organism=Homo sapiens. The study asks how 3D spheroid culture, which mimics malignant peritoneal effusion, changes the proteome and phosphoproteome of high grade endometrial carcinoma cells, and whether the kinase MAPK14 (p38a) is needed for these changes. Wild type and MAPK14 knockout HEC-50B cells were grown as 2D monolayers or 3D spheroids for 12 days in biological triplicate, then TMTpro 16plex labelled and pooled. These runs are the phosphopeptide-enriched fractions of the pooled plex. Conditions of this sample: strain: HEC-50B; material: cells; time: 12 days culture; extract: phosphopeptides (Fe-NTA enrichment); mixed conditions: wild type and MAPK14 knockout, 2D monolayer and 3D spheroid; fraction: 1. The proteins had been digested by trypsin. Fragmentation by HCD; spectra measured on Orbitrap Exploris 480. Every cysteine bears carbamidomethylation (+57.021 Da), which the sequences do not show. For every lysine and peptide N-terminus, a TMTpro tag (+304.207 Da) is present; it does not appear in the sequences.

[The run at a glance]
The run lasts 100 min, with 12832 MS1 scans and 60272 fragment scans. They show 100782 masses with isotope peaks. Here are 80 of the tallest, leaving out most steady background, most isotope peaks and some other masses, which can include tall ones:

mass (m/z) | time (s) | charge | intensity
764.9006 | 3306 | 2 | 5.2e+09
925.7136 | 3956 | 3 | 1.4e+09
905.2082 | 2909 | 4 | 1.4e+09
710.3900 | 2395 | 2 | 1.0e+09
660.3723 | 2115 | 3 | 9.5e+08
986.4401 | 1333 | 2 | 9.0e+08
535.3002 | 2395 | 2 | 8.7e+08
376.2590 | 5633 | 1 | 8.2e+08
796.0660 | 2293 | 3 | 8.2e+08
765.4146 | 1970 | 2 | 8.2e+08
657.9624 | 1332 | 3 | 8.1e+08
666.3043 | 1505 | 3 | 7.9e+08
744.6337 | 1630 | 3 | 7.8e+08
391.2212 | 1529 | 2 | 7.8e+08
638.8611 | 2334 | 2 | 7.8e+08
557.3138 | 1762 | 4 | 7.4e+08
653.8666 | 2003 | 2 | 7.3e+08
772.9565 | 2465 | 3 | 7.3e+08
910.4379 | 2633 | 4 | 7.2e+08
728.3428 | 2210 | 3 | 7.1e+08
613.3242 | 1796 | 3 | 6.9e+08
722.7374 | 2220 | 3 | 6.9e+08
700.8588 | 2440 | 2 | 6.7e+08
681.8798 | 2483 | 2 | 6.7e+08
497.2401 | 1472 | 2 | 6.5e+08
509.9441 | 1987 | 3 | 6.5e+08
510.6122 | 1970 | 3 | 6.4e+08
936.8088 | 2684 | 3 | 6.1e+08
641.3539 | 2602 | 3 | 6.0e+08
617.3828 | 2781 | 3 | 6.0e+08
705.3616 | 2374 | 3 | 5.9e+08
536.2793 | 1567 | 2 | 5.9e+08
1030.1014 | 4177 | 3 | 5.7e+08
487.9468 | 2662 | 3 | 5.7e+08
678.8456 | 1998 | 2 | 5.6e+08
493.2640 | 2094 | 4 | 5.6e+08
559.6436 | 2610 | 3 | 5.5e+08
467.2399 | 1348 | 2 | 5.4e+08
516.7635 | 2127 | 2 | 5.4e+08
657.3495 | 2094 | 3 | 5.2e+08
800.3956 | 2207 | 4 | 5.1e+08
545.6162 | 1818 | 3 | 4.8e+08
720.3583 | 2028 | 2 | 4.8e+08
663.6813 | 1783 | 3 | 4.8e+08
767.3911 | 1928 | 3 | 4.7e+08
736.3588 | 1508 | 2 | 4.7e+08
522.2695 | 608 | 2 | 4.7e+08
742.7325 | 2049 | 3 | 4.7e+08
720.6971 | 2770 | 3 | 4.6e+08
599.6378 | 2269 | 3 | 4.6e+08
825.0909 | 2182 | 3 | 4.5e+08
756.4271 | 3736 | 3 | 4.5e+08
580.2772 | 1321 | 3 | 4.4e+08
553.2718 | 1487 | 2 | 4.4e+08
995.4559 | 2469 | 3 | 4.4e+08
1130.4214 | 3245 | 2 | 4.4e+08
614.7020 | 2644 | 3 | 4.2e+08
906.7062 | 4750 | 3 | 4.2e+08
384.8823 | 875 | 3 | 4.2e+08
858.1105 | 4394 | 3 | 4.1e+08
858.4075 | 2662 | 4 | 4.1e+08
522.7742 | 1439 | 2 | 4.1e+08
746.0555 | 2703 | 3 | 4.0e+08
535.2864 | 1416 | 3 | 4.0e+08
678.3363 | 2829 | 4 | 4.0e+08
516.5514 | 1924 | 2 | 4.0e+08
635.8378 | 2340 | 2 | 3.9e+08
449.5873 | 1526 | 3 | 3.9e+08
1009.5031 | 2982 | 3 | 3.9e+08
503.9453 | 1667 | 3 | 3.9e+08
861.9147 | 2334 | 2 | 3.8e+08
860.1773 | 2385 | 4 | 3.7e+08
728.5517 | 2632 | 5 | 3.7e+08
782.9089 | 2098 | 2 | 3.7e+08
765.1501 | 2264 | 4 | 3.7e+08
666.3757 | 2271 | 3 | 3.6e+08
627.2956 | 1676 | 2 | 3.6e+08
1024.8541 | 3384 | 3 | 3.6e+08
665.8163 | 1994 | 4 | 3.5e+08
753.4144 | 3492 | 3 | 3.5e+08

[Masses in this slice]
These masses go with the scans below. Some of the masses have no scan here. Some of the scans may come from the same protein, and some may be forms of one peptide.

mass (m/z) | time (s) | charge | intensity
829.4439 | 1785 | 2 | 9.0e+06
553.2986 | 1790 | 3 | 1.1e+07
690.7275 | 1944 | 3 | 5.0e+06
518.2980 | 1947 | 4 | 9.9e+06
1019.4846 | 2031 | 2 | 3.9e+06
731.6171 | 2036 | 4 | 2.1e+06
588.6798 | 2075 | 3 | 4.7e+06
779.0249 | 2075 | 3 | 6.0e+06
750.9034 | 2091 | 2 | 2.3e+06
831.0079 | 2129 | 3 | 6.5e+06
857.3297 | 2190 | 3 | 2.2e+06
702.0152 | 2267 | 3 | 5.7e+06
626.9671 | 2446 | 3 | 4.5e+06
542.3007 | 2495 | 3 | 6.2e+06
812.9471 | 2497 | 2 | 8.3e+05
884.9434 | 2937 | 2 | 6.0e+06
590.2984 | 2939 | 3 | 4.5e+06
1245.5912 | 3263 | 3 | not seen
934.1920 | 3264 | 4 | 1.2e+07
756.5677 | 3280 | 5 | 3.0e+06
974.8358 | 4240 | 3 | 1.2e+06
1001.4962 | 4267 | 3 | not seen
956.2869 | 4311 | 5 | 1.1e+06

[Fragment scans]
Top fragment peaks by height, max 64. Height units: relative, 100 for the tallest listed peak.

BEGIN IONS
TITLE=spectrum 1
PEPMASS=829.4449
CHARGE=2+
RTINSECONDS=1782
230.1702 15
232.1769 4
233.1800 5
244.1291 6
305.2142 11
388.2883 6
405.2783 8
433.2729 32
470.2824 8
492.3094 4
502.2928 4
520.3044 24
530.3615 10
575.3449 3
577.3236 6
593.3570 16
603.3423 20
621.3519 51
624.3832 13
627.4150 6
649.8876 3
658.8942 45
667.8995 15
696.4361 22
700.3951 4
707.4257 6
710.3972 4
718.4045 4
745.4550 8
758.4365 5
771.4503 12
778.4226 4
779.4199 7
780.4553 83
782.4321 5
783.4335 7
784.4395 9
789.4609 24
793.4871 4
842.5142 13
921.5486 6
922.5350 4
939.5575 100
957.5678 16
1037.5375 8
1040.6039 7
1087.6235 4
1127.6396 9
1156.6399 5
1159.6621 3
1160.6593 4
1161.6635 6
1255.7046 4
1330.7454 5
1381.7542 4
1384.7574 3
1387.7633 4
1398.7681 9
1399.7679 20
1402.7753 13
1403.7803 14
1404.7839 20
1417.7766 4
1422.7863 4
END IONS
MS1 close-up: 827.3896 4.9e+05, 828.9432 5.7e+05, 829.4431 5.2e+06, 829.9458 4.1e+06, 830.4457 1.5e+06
ID: QSTPPKS[Phospho]PQ
Confidence: 99%
Source protein: La-related protein 4B (LARP4B, Q92615)
Fragment assignments:
244.1291 y2
1037.5375 y6
433.2729 b1
520.3044 b2
621.3519 b3
718.4045 b4
624.3832 b6++
745.4550 y4-H3PO4
939.5575 y6-H3PO4
470.2824 y6-H3PO4++
1040.6039 y7-H3PO4
1127.6396 y8-H3PO4
502.2928 b2-H2O
603.3423 b3-H2O
700.3951 b4-H2O
658.8942 b7-H3PO4++
707.4257 b8-H3PO4++
405.2783 a1
492.3094 a2
593.3570 a3
780.4553 precursor-H3PO4++
530.3615 internal PK
627.4150 internal PPK
305.2142 tag ion

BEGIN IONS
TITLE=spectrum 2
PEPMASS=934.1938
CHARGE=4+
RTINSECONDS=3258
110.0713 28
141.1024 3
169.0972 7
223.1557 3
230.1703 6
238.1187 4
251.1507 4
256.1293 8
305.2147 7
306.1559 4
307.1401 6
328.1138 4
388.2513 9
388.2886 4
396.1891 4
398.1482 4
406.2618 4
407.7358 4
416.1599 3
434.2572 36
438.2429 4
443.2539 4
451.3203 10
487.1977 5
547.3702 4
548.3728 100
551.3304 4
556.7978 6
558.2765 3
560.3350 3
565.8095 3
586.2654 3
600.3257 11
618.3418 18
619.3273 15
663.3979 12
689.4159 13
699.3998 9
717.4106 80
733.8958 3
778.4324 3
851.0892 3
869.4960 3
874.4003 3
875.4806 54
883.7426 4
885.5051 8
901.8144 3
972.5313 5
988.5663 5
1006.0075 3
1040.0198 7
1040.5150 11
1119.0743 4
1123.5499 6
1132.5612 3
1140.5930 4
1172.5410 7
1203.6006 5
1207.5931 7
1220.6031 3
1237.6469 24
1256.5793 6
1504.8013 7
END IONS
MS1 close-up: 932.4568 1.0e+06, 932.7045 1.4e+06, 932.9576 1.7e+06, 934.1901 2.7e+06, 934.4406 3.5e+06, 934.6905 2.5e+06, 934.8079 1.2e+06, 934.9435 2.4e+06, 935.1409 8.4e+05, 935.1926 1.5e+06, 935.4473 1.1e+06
ID: EPSVPASCAVSATYERS[Phospho]PS[Phospho]PAHLPDDPK
Confidence: 50%
Lower-ranked matches: EPSVPASCAVS[Phospho]ATYERS[Phospho]PSPAHLPDDPK, probability 15%; EPSVPASCAVS[Phospho]ATYERSPS[Phospho]PAHLPDDPK, probability 10%; EPSVPASCAVSAT[Phospho]YERS[Phospho]PSPAHLPDDPK, probability 5%; something unlisted, probability 20%
Localization is not certain.
Source protein: La-related protein 4B (LARP4B, Q92615)
Fragment assignments, taking the likeliest candidate:
451.3203 y1
548.3728 y2
663.3979 y3
778.4324 y4
875.4806 y5
438.2429 y5++
988.5663 y6
434.2572 b1
618.3418 b3
717.4106 b4
885.5051 b6
972.5313 b7
1132.5612 b8
1203.6006 b9
600.3257 b3-H2O
699.3998 b4-H2O
1040.0198 b17-H3PO4++
406.2618 a1
689.4159 a4
141.1024 internal PA-CO
169.0972 internal PA
223.1557 internal HL-CO
238.1187 internal PAS-H2O
251.1507 internal HL
256.1293 internal PAS
306.1559 internal PAH
328.1138 internal PDD
416.1599 internal PASC
487.1977 internal PASCA
586.2654 internal PASCAV
110.0713 imm. H
305.2147 tag ion
1040.5150 b17-H3PO4++ isotope

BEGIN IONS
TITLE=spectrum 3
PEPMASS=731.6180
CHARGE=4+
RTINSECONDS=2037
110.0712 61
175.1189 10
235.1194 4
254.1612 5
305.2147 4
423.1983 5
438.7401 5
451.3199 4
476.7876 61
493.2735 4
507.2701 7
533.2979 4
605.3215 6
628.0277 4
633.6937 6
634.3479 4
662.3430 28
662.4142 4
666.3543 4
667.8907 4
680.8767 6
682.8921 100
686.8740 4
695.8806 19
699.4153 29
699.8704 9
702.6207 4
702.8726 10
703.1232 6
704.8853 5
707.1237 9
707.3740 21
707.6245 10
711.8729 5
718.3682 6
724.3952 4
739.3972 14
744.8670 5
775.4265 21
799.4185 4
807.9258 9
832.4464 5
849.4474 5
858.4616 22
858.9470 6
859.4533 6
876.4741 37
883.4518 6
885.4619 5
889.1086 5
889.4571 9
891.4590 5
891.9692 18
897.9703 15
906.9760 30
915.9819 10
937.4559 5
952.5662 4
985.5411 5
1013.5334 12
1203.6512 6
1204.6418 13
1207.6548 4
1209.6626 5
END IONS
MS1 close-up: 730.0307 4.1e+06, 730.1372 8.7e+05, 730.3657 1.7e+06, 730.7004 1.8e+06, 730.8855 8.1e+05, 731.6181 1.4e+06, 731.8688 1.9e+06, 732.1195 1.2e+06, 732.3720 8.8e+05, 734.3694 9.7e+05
ID: NGGELTHPTHSPGQSS[Phospho]PRPVISQR
Confidence: 85%
Lower-ranked matches: something unlisted, probability 15%
Source protein: Ubiquitin carboxyl-terminal hydrolase 42 (USP42, Q9H9J4)
Fragment assignments:
175.1189 y1
699.4153 y6
952.5662 y8
476.7876 y8++
744.8670 y13++
533.2979 b3
662.3430 b4
775.4265 b5
876.4741 b6
1013.5334 b7
507.2701 b7++
718.3682 b11++
695.8806 y13-H3PO4++
739.3972 y14-H3PO4++
807.9258 y15-H3PO4++
906.9760 y17-H3PO4++
858.4616 b6-H2O
859.4533 b6-NH3
937.4559 b16-H3PO4++
634.3479 a4
985.5411 a7
707.1237 precursor-H3PO4++++
235.1194 internal HP
254.1612 internal PR
423.1983 internal PTHS
110.0712 imm. H
305.2147 tag ion
707.3740 precursor-H3PO4++++ isotope
707.6245 precursor-H3PO4++++ 2nd isotope

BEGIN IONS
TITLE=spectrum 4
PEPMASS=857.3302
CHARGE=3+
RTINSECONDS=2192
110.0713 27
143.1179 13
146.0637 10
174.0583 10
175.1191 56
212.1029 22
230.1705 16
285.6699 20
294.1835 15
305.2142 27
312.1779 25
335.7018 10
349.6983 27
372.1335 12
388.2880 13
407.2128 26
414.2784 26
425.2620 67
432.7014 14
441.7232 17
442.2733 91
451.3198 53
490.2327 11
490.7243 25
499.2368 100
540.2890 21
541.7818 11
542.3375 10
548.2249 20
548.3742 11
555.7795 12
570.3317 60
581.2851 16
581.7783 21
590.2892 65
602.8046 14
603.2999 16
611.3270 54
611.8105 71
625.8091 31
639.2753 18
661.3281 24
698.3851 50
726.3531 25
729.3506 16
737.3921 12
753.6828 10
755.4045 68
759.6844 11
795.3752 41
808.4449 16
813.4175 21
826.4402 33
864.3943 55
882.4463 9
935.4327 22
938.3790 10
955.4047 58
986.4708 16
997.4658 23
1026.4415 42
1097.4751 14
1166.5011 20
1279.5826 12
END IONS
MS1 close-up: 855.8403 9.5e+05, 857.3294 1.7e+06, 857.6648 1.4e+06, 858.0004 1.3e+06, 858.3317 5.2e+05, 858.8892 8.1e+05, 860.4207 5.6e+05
ID: HQQDS[Phospho]DLS[Phospho]AACS[Phospho]DADLHR
Confidence: 99%
Source protein: Ubiquitin carboxyl-terminal hydrolase 42 (USP42, Q9H9J4)
Fragment assignments:
175.1191 y1
312.1779 y2
425.2620 y3
540.2890 y4
611.3270 y5
726.3531 y6
442.2733 b1
570.3317 b2
285.6699 b2++
698.3851 b3
349.6983 b3++
813.4175 b4
407.2128 b4++
548.2249 b6++
795.3752 y7-H3PO4
955.4047 y8-H3PO4
1026.4415 y9-H3PO4
1097.4751 y10-H3PO4
882.4463 b5-H3PO4
441.7232 b5-H3PO4++
997.4658 b6-H3PO4
499.2368 b6-H3PO4++
555.7795 b7-H3PO4++
639.2753 b8-H3PO4++
414.2784 a1
542.3375 a2
110.0713 imm. H
305.2142 tag ion

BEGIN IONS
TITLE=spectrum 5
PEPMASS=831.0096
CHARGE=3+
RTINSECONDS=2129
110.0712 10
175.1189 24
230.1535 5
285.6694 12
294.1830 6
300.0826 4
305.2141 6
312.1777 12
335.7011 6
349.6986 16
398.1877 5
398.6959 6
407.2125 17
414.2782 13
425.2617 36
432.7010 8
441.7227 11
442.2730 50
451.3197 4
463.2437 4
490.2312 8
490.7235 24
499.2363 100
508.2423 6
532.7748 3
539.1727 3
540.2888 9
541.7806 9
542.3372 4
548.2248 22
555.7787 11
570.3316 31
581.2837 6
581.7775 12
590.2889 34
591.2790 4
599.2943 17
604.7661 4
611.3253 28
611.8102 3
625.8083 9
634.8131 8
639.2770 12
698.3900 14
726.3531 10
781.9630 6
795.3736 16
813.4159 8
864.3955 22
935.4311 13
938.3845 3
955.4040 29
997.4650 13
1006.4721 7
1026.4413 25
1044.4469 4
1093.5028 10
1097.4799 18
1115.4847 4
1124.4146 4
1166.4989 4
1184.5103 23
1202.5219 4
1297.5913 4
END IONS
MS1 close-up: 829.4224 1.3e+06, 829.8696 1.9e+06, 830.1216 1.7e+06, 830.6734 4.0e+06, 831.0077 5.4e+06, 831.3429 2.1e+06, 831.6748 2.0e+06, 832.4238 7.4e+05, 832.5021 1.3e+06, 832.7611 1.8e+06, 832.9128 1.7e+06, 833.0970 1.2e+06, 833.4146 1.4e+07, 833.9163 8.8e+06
ID: HQQDS[Phospho]DLSAACS[Phospho]DADLHR with an M+1 precursor
Confidence: 99%
Source protein: Ubiquitin carboxyl-terminal hydrolase 42 (USP42, Q9H9J4)
Fragment assignments:
175.1189 y1
312.1777 y2
425.2617 y3
540.2888 y4
611.3253 y5
726.3531 y6
1124.4146 y9
442.2730 b1
570.3316 b2
285.6694 b2++
698.3900 b3
349.6986 b3++
813.4159 b4
407.2125 b4++
548.2248 b6++
604.7661 b7++
795.3736 y7-H3PO4
398.1877 y7-H3PO4++
955.4040 y8-H3PO4
1026.4413 y9-H3PO4
1097.4799 y10-H3PO4
1184.5103 y11-H3PO4
1297.5913 y12-H3PO4
398.6959 b4-NH3++
441.7227 b5-H3PO4++
997.4650 b6-H3PO4
499.2363 b6-H3PO4++
555.7787 b7-H3PO4++
599.2943 b8-H3PO4++
639.2770 b8-H2O++
634.8131 b9-H3PO4++
414.2782 a1
542.3372 a2
110.0712 imm. H
305.2141 tag ion

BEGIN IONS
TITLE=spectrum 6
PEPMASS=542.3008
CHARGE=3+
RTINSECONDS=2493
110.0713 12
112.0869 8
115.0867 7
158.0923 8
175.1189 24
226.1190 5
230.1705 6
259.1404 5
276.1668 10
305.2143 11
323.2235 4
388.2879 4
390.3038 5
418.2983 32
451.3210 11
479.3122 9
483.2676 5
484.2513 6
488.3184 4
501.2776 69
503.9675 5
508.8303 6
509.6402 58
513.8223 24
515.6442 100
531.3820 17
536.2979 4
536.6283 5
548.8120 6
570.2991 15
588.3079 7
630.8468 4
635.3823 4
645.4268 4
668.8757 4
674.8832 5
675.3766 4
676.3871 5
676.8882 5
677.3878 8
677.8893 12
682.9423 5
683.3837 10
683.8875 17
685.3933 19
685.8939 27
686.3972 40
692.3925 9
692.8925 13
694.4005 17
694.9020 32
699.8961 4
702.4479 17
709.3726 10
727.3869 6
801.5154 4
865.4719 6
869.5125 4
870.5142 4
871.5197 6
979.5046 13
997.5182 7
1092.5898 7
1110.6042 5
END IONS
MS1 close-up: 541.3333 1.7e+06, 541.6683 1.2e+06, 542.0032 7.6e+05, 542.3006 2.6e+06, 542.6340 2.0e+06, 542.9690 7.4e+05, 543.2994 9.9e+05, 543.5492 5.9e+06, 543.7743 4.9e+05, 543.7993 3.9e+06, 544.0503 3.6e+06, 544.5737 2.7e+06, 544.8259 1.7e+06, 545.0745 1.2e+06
ID: LINGVRS[Phospho]PQTR
Confidence: 99%
Source protein: La-related protein 4B (LARP4B, Q92615)
Fragment assignments:
175.1189 y1
276.1668 y2
501.2776 y4
418.2983 b1
531.3820 b2
645.4268 b3
702.4479 b4
801.5154 b5
479.3122 b6++
158.0923 y1-NH3
259.1404 y2-NH3
483.2676 y4-H2O
484.2513 y4-NH3
570.2991 y5-H3PO4
513.8223 b7-H3PO4++
390.3038 a1
509.6402 precursor-H3PO4+++
536.2979 precursor-H2O+++
536.6283 precursor-NH3+++
112.0869 imm. R-NH3
305.2143 tag ion

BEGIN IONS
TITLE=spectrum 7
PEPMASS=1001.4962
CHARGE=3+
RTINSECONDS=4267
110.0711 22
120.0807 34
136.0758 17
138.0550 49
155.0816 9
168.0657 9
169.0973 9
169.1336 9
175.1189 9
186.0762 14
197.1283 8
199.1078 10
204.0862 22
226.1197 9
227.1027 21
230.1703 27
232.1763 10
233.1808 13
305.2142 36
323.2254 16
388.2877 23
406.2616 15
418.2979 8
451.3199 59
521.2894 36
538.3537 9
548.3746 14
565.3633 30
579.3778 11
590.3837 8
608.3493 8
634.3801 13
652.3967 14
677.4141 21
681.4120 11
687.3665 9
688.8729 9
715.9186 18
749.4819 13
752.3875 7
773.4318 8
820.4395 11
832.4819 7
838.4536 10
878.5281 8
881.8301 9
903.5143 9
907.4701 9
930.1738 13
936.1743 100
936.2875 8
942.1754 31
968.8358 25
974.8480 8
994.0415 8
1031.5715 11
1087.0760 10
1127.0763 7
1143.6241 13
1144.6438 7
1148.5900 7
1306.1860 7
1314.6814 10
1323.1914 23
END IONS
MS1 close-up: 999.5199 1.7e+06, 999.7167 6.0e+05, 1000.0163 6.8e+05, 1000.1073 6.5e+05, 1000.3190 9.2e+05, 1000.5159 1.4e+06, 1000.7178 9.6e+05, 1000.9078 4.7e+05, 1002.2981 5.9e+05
ID: TDLGEST[Phospho]ASLDS[Phospho]IVRDEGIQK
Confidence: 45%
Lower-ranked matches: TDLGESTAS[Phospho]LDS[Phospho]IVRDEGIQK, probability 45%; TDLGES[Phospho]TASLDS[Phospho]IVRDEGIQK, probability 5%
Localization is not certain.
Source protein: Cadherin EGF LAG seven-pass G-type receptor 1 (CELSR1, Q9NYQ6)
Fragment assignments, taking the likeliest candidate:
451.3199 y1
579.3778 y2
749.4819 y4
878.5281 y5
681.4120 y9++
406.2616 b1
521.2894 b2
634.3801 b3
820.4395 b5
907.4701 b6
715.9186 y10-H3PO4++
773.4318 y11-H3PO4++
1148.5900 b9-H3PO4
968.8358 precursor-H3PO4+++
305.2142 tag ion

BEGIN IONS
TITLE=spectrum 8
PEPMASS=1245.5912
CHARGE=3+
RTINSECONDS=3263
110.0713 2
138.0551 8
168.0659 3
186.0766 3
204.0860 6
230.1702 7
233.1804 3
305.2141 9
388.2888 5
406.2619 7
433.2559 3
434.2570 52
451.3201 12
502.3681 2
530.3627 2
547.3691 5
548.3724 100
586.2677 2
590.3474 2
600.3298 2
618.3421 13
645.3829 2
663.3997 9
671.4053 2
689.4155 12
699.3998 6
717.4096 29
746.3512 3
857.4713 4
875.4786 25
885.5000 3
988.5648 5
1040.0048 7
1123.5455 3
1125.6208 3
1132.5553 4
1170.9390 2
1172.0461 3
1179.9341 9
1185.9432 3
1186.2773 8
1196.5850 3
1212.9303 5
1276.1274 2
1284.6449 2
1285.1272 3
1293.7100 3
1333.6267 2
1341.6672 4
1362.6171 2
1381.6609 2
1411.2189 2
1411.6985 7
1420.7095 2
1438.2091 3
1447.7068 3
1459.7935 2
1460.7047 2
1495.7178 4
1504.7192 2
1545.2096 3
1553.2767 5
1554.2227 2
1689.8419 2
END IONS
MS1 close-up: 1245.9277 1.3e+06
ID: EPSVPASCAVSATYERS[Phospho]PS[Phospho]PAHLPDDPK with an M+1 precursor
Confidence: 60%
Lower-ranked matches: EPSVPASCAVS[Phospho]ATYERSPS[Phospho]PAHLPDDPK with an M+1 precursor, probability 15%; EPSVPAS[Phospho]CAVSATYERSPS[Phospho]PAHLPDDPK with an M+1 precursor, probability 10%; EPSVPASCAVSAT[Phospho]YERSPS[Phospho]PAHLPDDPK with an M+1 precursor, probability 5%
Localization is not certain.
Source protein: La-related protein 4B (LARP4B, Q92615)
Fragment assignments, taking the likeliest candidate:
451.3201 y1
548.3724 y2
663.3997 y3
875.4786 y5
988.5648 y6
1125.6208 y7
1293.7100 y9
1460.7047 y10
434.2570 b1
618.3421 b3
717.4096 b4
885.5000 b6
1132.5553 b8
530.3627 y2-H2O
645.3829 y3-H2O
857.4713 y5-H2O
1459.7935 y11-H3PO4
600.3298 b3-H2O
699.3998 b4-H2O
1040.0048 b17-H3PO4++
1172.0461 b19-H3PO4++
406.2619 a1
590.3474 a3
689.4155 a4
586.2677 internal PASCAV
110.0713 imm. H
305.2141 tag ion

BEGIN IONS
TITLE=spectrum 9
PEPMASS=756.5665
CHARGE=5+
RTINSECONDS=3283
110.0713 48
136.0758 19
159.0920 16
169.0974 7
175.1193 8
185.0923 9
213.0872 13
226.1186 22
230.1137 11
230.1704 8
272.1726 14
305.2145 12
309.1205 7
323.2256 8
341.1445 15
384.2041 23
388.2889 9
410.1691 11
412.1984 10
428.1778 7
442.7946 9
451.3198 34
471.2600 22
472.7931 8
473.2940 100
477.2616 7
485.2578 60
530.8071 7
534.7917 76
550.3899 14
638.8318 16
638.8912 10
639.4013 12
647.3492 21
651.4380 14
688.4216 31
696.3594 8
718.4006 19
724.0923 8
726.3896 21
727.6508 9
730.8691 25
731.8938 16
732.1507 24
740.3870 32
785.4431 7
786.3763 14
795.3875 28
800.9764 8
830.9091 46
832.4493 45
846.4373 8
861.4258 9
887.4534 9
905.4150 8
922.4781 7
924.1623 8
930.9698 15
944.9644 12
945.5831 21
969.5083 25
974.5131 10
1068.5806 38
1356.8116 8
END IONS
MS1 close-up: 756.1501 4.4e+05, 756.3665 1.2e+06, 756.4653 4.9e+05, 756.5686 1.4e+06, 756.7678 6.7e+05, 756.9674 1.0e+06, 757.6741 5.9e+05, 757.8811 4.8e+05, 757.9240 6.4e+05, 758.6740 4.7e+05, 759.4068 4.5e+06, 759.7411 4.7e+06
ID: GDAVANHVPAGWPDQSLAES[Phospho]DSEDPSGKPR with an M+1 precursor
Confidence: 90%
Lower-ranked matches: GDAVANHVPAGWPDQSLAESDS[Phospho]EDPSGKPR with an M+1 precursor, probability 10%
Localization is not certain.
Source protein: Cadherin EGF LAG seven-pass G-type receptor 1 (CELSR1, Q9NYQ6)
Fragment assignments, taking the likeliest candidate:
175.1193 y1
272.1726 y2
945.5831 y6
473.2940 y6++
530.8071 y7++
696.3594 y10++
477.2616 b2
718.4006 b5
832.4493 b6
969.5083 b7
485.2578 b7++
1068.5806 b8
534.7917 b8++
647.3492 b11++
740.3870 b12++
730.8691 y11-H3PO4++
795.3875 y12-H3PO4++
830.9091 y13-H3PO4++
887.4534 y14-H3PO4++
930.9698 y15-H3PO4++
944.9644 b16-H2O++
169.0974 internal PA
185.0923 internal PS
213.0872 internal PD
226.1186 internal PAG
341.1445 internal PDQ
412.1984 internal PAGW
428.1778 internal PDQS
110.0713 imm. H
159.0920 imm. W
305.2145 tag ion

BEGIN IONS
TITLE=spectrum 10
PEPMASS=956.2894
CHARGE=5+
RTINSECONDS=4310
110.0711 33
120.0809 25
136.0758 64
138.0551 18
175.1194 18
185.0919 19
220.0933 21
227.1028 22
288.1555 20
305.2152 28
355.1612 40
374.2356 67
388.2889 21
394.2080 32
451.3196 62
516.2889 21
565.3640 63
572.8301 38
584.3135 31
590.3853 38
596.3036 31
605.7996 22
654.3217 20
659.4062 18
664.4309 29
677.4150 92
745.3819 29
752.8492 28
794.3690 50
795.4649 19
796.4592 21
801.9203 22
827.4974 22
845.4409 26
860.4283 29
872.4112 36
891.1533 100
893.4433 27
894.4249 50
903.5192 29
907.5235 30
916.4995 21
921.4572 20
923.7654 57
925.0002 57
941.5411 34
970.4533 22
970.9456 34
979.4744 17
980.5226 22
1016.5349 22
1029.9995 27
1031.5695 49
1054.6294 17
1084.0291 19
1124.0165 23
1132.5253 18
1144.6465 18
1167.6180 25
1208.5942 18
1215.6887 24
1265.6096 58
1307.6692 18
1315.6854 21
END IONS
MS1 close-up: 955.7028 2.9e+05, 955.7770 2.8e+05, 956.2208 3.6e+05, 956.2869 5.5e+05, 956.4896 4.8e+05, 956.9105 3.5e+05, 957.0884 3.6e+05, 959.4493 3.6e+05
ID: S[Phospho]PPVQPHT[Phospho]PVTISLGTAPSLQNNQPVEFNHAINYVNK
Confidence: 90%
Source protein: Paired amphipathic helix protein Sin3a (SIN3A, Q96ST3)
Fragment assignments:
451.3196 y1
565.3640 y2
664.4309 y3
827.4974 y4
941.5411 y5
1054.6294 y6
925.0002 y13++
1315.6854 y20++
893.4433 b5
752.8492 b10++
980.5226 y14-NH3++
795.4649 b5-H3PO4
605.7996 b8-H3PO4++
654.3217 b9-H3PO4++
794.3690 b11-H2O++
894.4249 b13-H2O++
979.4744 b15-H2O++
1029.9995 b16-H2O++
110.0711 imm. H
120.0809 imm. F
136.0758 imm. Y
305.2152 tag ion

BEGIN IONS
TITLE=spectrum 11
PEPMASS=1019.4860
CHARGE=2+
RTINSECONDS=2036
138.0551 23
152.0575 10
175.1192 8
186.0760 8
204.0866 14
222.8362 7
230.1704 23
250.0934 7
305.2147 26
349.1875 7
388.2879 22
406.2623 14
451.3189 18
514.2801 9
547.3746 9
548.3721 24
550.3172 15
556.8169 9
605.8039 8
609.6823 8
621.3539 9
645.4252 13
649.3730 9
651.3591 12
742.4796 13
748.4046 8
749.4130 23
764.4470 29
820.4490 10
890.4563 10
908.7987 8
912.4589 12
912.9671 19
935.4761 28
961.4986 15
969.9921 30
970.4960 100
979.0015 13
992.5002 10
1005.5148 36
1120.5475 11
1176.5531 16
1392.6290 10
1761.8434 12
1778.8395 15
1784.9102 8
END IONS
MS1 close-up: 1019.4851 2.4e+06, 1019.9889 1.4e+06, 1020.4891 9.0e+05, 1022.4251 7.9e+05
ID: TGSAQADGS[Phospho]DSEKP
Confidence: 98%
Source protein: Cadherin EGF LAG seven-pass G-type receptor 1 (CELSR1, Q9NYQ6)
Fragment assignments:
548.3721 y2
764.4470 y4
406.2623 b1
550.3172 b3
621.3539 b4
749.4130 b5
820.4490 b6
935.4761 b7
992.5002 b8
1005.5148 y7-H3PO4
1120.5475 y8-H3PO4
1176.5531 b10-H3PO4
1392.6290 b12-H3PO4
912.9671 b13-H3PO4++
970.4960 precursor-H3PO4++
305.2147 tag ion

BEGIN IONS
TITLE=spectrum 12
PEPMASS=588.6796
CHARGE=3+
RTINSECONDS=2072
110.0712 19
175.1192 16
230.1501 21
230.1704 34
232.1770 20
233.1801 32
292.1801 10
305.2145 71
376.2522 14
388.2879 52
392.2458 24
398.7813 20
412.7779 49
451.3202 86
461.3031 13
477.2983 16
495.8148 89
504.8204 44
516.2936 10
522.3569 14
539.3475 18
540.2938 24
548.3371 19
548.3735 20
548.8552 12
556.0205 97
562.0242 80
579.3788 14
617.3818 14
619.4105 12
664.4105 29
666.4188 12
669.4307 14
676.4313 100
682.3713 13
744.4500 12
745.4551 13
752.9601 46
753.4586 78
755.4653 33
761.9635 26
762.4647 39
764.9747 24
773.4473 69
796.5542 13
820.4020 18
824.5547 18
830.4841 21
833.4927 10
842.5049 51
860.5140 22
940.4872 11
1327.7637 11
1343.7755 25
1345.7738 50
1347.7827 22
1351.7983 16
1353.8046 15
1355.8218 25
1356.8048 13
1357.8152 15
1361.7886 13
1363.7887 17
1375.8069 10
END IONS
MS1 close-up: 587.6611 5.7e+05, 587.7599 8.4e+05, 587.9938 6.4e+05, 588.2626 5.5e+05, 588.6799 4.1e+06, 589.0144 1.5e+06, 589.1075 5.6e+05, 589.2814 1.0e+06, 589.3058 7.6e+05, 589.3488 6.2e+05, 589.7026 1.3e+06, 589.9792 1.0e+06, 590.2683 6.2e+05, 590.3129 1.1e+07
ID: SKPS[Phospho]PQK
Confidence: 99%
Source protein: Ubiquitin carboxyl-terminal hydrolase 42 (USP42, Q9H9J4) (or a close relative)
Fragment assignments:
451.3202 y1
579.3788 y2
676.4313 y3
940.4872 y5
392.2458 b1
824.5547 b2
412.7779 b2++
461.3031 b3++
745.4551 y4-H3PO4
842.5049 y5-H3PO4
495.8148 b4-H3PO4++
796.5542 a2
556.0205 precursor-H3PO4+++
305.2145 tag ion

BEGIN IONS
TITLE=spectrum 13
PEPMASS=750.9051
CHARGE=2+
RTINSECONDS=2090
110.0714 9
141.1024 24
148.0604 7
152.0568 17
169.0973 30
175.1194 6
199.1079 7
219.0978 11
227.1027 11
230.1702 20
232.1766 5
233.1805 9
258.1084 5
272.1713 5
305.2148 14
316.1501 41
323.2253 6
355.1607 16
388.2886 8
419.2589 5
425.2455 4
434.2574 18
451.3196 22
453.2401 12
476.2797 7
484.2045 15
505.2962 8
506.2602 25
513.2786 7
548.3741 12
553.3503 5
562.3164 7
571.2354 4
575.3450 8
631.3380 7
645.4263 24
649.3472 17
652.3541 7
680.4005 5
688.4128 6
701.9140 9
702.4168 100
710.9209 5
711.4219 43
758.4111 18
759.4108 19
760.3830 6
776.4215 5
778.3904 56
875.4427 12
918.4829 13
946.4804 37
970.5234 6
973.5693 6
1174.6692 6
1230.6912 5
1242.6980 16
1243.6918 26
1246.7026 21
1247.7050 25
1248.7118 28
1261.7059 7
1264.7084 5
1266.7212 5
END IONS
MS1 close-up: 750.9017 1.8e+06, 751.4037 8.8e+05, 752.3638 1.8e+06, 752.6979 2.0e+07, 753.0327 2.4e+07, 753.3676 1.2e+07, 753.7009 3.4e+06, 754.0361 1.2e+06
ID: NGVGGS[Phospho]PPK
Confidence: 75%
Lower-ranked matches: something unlisted, probability 25%
Source protein: Paired amphipathic helix protein Sin3a (SIN3A, Q96ST3), if the peptide is right
Fragment assignments:
451.3196 y1
548.3741 y2
645.4263 y3
513.2786 y7++
419.2589 b1
476.2797 b2
575.3450 b3
758.4111 b6-H3PO4
701.9140 precursor-H3PO4++
305.2148 tag ion

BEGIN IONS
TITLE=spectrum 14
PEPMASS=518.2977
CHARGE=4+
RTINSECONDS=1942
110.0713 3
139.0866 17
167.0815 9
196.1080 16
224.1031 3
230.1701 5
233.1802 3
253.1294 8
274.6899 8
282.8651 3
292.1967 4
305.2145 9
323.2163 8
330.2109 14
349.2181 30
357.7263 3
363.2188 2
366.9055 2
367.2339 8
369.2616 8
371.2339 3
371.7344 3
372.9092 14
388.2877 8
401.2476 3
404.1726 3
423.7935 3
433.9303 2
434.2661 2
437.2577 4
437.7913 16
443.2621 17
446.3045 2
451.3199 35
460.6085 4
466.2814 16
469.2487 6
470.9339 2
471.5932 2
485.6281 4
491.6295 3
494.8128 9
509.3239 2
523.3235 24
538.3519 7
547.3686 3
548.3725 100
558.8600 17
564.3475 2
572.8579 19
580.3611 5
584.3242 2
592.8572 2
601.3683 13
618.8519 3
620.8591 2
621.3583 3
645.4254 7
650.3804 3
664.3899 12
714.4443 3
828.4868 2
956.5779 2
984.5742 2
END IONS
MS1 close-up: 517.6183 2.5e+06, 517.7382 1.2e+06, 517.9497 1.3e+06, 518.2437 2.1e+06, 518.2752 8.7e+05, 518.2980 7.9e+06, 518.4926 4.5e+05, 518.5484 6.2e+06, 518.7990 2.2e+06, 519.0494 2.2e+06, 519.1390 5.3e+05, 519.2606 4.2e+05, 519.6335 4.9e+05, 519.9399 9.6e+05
ID: KHNGVGGS[Phospho]PPK
Confidence: 99%
Source protein: Paired amphipathic helix protein Sin3a (SIN3A, Q96ST3)
Fragment assignments:
451.3199 y1
548.3725 y2
274.6899 y2++
645.4254 y3
323.2163 y3++
369.2616 b1++
437.7913 b2++
292.1967 b2+++
494.8128 b3++
330.2109 b3+++
523.3235 b4++
349.2181 b4+++
572.8579 b5++
601.3683 b6++
401.2476 b6+++
714.4443 y4-H3PO4
357.7263 y4-H3PO4++
828.4868 y6-H3PO4
984.5742 y8-H3PO4
564.3475 b5-NH3++
592.8572 b6-NH3++
664.3899 b8-H3PO4++
110.0713 imm. H
305.2145 tag ion

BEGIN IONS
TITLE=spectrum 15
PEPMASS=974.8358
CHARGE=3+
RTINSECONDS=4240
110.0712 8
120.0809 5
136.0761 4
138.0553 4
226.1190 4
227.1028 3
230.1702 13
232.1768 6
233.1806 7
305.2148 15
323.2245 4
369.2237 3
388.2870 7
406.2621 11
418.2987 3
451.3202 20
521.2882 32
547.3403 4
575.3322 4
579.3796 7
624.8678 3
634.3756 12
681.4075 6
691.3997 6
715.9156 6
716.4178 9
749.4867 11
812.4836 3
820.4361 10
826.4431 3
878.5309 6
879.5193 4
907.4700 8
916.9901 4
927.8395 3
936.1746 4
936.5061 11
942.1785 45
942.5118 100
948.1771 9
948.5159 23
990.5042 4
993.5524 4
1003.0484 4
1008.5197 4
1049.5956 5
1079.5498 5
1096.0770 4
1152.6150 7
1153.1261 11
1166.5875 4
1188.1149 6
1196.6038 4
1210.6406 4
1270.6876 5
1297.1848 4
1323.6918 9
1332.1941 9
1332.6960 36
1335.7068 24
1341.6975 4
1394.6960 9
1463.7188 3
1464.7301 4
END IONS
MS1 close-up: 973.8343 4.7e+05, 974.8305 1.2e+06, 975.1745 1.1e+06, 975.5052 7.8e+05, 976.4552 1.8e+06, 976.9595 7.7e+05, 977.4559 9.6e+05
ID: TDLGESTASLDS[Phospho]IVRDEGIQK
Confidence: 99%
Source protein: Cadherin EGF LAG seven-pass G-type receptor 1 (CELSR1, Q9NYQ6)
Fragment assignments:
451.3202 y1
579.3796 y2
749.4867 y4
878.5309 y5
993.5524 y6
575.3322 y7++
624.8678 y8++
681.4075 y9++
406.2621 b1
521.2882 b2
634.3756 b3
691.3997 b4
820.4361 b5
907.4700 b6
1008.5197 b7
1079.5498 b8
1166.5875 b9
1394.6960 b11
715.9156 y10-H3PO4++
1003.0484 y16-H3PO4++
1096.0770 y18-H3PO4++
1152.6150 y19-H3PO4++
990.5042 b7-H2O
1463.7188 b12-H3PO4
942.1785 precursor-H3PO4+++
305.2148 tag ion
716.4178 y10-H3PO4++ isotope
942.5118 precursor-H3PO4+++ isotope
1153.1261 y19-H3PO4++ isotope
1464.7301 b12-H3PO4 isotope

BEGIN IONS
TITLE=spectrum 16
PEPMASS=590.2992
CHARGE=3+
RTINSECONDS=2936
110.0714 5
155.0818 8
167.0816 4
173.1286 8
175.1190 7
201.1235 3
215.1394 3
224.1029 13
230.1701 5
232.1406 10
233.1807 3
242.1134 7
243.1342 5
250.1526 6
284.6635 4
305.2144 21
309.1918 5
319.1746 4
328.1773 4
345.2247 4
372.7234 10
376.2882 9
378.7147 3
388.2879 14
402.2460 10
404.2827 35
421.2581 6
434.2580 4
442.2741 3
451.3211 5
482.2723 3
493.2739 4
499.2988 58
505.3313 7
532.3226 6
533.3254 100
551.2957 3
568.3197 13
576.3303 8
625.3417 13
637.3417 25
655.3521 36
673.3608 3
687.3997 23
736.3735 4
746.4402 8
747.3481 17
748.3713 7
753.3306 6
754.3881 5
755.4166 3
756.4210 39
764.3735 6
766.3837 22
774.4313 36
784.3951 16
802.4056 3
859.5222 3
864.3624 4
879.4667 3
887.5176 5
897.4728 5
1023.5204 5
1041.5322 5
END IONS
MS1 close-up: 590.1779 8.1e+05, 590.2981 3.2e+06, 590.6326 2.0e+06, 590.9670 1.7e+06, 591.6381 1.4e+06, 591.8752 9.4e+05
ID: VEPGSLESS[Phospho]PGLGR
Confidence: 99%
Source protein: La-related protein 4B (LARP4B, Q92615)
Fragment assignments:
175.1190 y1
232.1406 y2
345.2247 y3
402.2460 y4
499.2988 y5
250.1526 y5++
753.3306 y7
404.2827 b1
533.3254 b2
687.3997 b4
774.4313 b5
887.5176 b6
482.2723 y5-NH3
568.3197 y6-H3PO4
284.6635 y6-H3PO4++
655.3521 y7-H3PO4
328.1773 y7-H3PO4++
784.3951 y8-H3PO4
864.3624 y8-H2O
897.4728 y9-H3PO4
1041.5322 y11-H3PO4
756.4210 b5-H2O
376.2882 a1
505.3313 a2
746.4402 a5
859.5222 a6
155.0818 internal PG
173.1286 internal SL-CO
201.1235 internal SL
215.1394 internal LE-CO
224.1029 internal PGS-H2O
242.1134 internal PGS
243.1342 internal LE
305.2144 tag ion

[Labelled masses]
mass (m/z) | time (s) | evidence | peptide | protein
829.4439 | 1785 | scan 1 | QSTPPKS[Phospho]PQ | LARP4B
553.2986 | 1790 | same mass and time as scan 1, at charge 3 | QSTPPKS[Phospho]PQ | LARP4B
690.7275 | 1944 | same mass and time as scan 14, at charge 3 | KHNGVGGS[Phospho]PPK | SIN3A
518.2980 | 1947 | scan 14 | KHNGVGGS[Phospho]PPK | SIN3A
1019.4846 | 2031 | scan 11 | TGSAQADGS[Phospho]DSEKP | CELSR1
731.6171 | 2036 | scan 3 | NGGELTHPTHSPGQSS[Phospho]PRPVISQR | USP42
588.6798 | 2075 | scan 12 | SKPS[Phospho]PQK | USP42 (or a close relative)
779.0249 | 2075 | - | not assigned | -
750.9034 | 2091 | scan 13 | NGVGGS[Phospho]PPK (uncertain) | SIN3A, if the peptide is right
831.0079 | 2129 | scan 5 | HQQDS[Phospho]DLSAACS[Phospho]DADLHR with an M+1 precursor | USP42
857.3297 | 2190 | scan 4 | HQQDS[Phospho]DLS[Phospho]AACS[Phospho]DADLHR | USP42
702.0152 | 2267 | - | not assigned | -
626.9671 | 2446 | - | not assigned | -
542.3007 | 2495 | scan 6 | LINGVRS[Phospho]PQTR | LARP4B
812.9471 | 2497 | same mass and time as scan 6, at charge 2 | LINGVRS[Phospho]PQTR | LARP4B
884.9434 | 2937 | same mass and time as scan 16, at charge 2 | VEPGSLESS[Phospho]PGLGR | LARP4B
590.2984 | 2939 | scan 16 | VEPGSLESS[Phospho]PGLGR | LARP4B
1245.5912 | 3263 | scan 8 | EPSVPASCAVSATYERS[Phospho]PS[Phospho]PAHLPDDPK with an M+1 precursor (site uncertain) | LARP4B
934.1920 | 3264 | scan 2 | EPSVPASCAVSATYERS[Phospho]PS[Phospho]PAHLPDDPK (site uncertain) | LARP4B
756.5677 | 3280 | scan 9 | GDAVANHVPAGWPDQSLAES[Phospho]DSEDPSGKPR with an M+1 precursor (site uncertain) | CELSR1
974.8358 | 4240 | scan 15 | TDLGESTASLDS[Phospho]IVRDEGIQK | CELSR1
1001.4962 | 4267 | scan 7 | TDLGEST[Phospho]ASLDS[Phospho]IVRDEGIQK (site uncertain) | CELSR1
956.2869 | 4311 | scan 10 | S[Phospho]PPVQPHT[Phospho]PVTISLGTAPSLQNNQPVEFNHAINYVNK | SIN3A

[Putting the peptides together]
- Scans 1, 2, 6, 8 and 16: 4 peptides of La-related protein 4B (LARP4B, Q92615). These scans cover residues 445-455, 480-493, 583-610 and 730-738 of its 738 residues.
- Scans 3, 4, 5 and 12: 3 peptides of Ubiquitin carboxyl-terminal hydrolase 42 (USP42, Q9H9J4). These scans cover residues 72-78, 417-440 and 1215-1232 of its 1324 residues. 1 of the peptides could also come from a close relative.
- Scans 7, 9, 11 and 15: 3 peptides of Cadherin EGF LAG seven-pass G-type receptor 1 (CELSR1, Q9NYQ6). These scans cover residues 2753-2773, 2852-2881 and 3001-3014 of its 3014 residues.
- Scans 10 and 14: 2 peptides of Paired amphipathic helix protein Sin3a (SIN3A, Q96ST3). These scans cover residues 277-313 and 853-863 of its 1273 residues. Scan 13 may belong here too.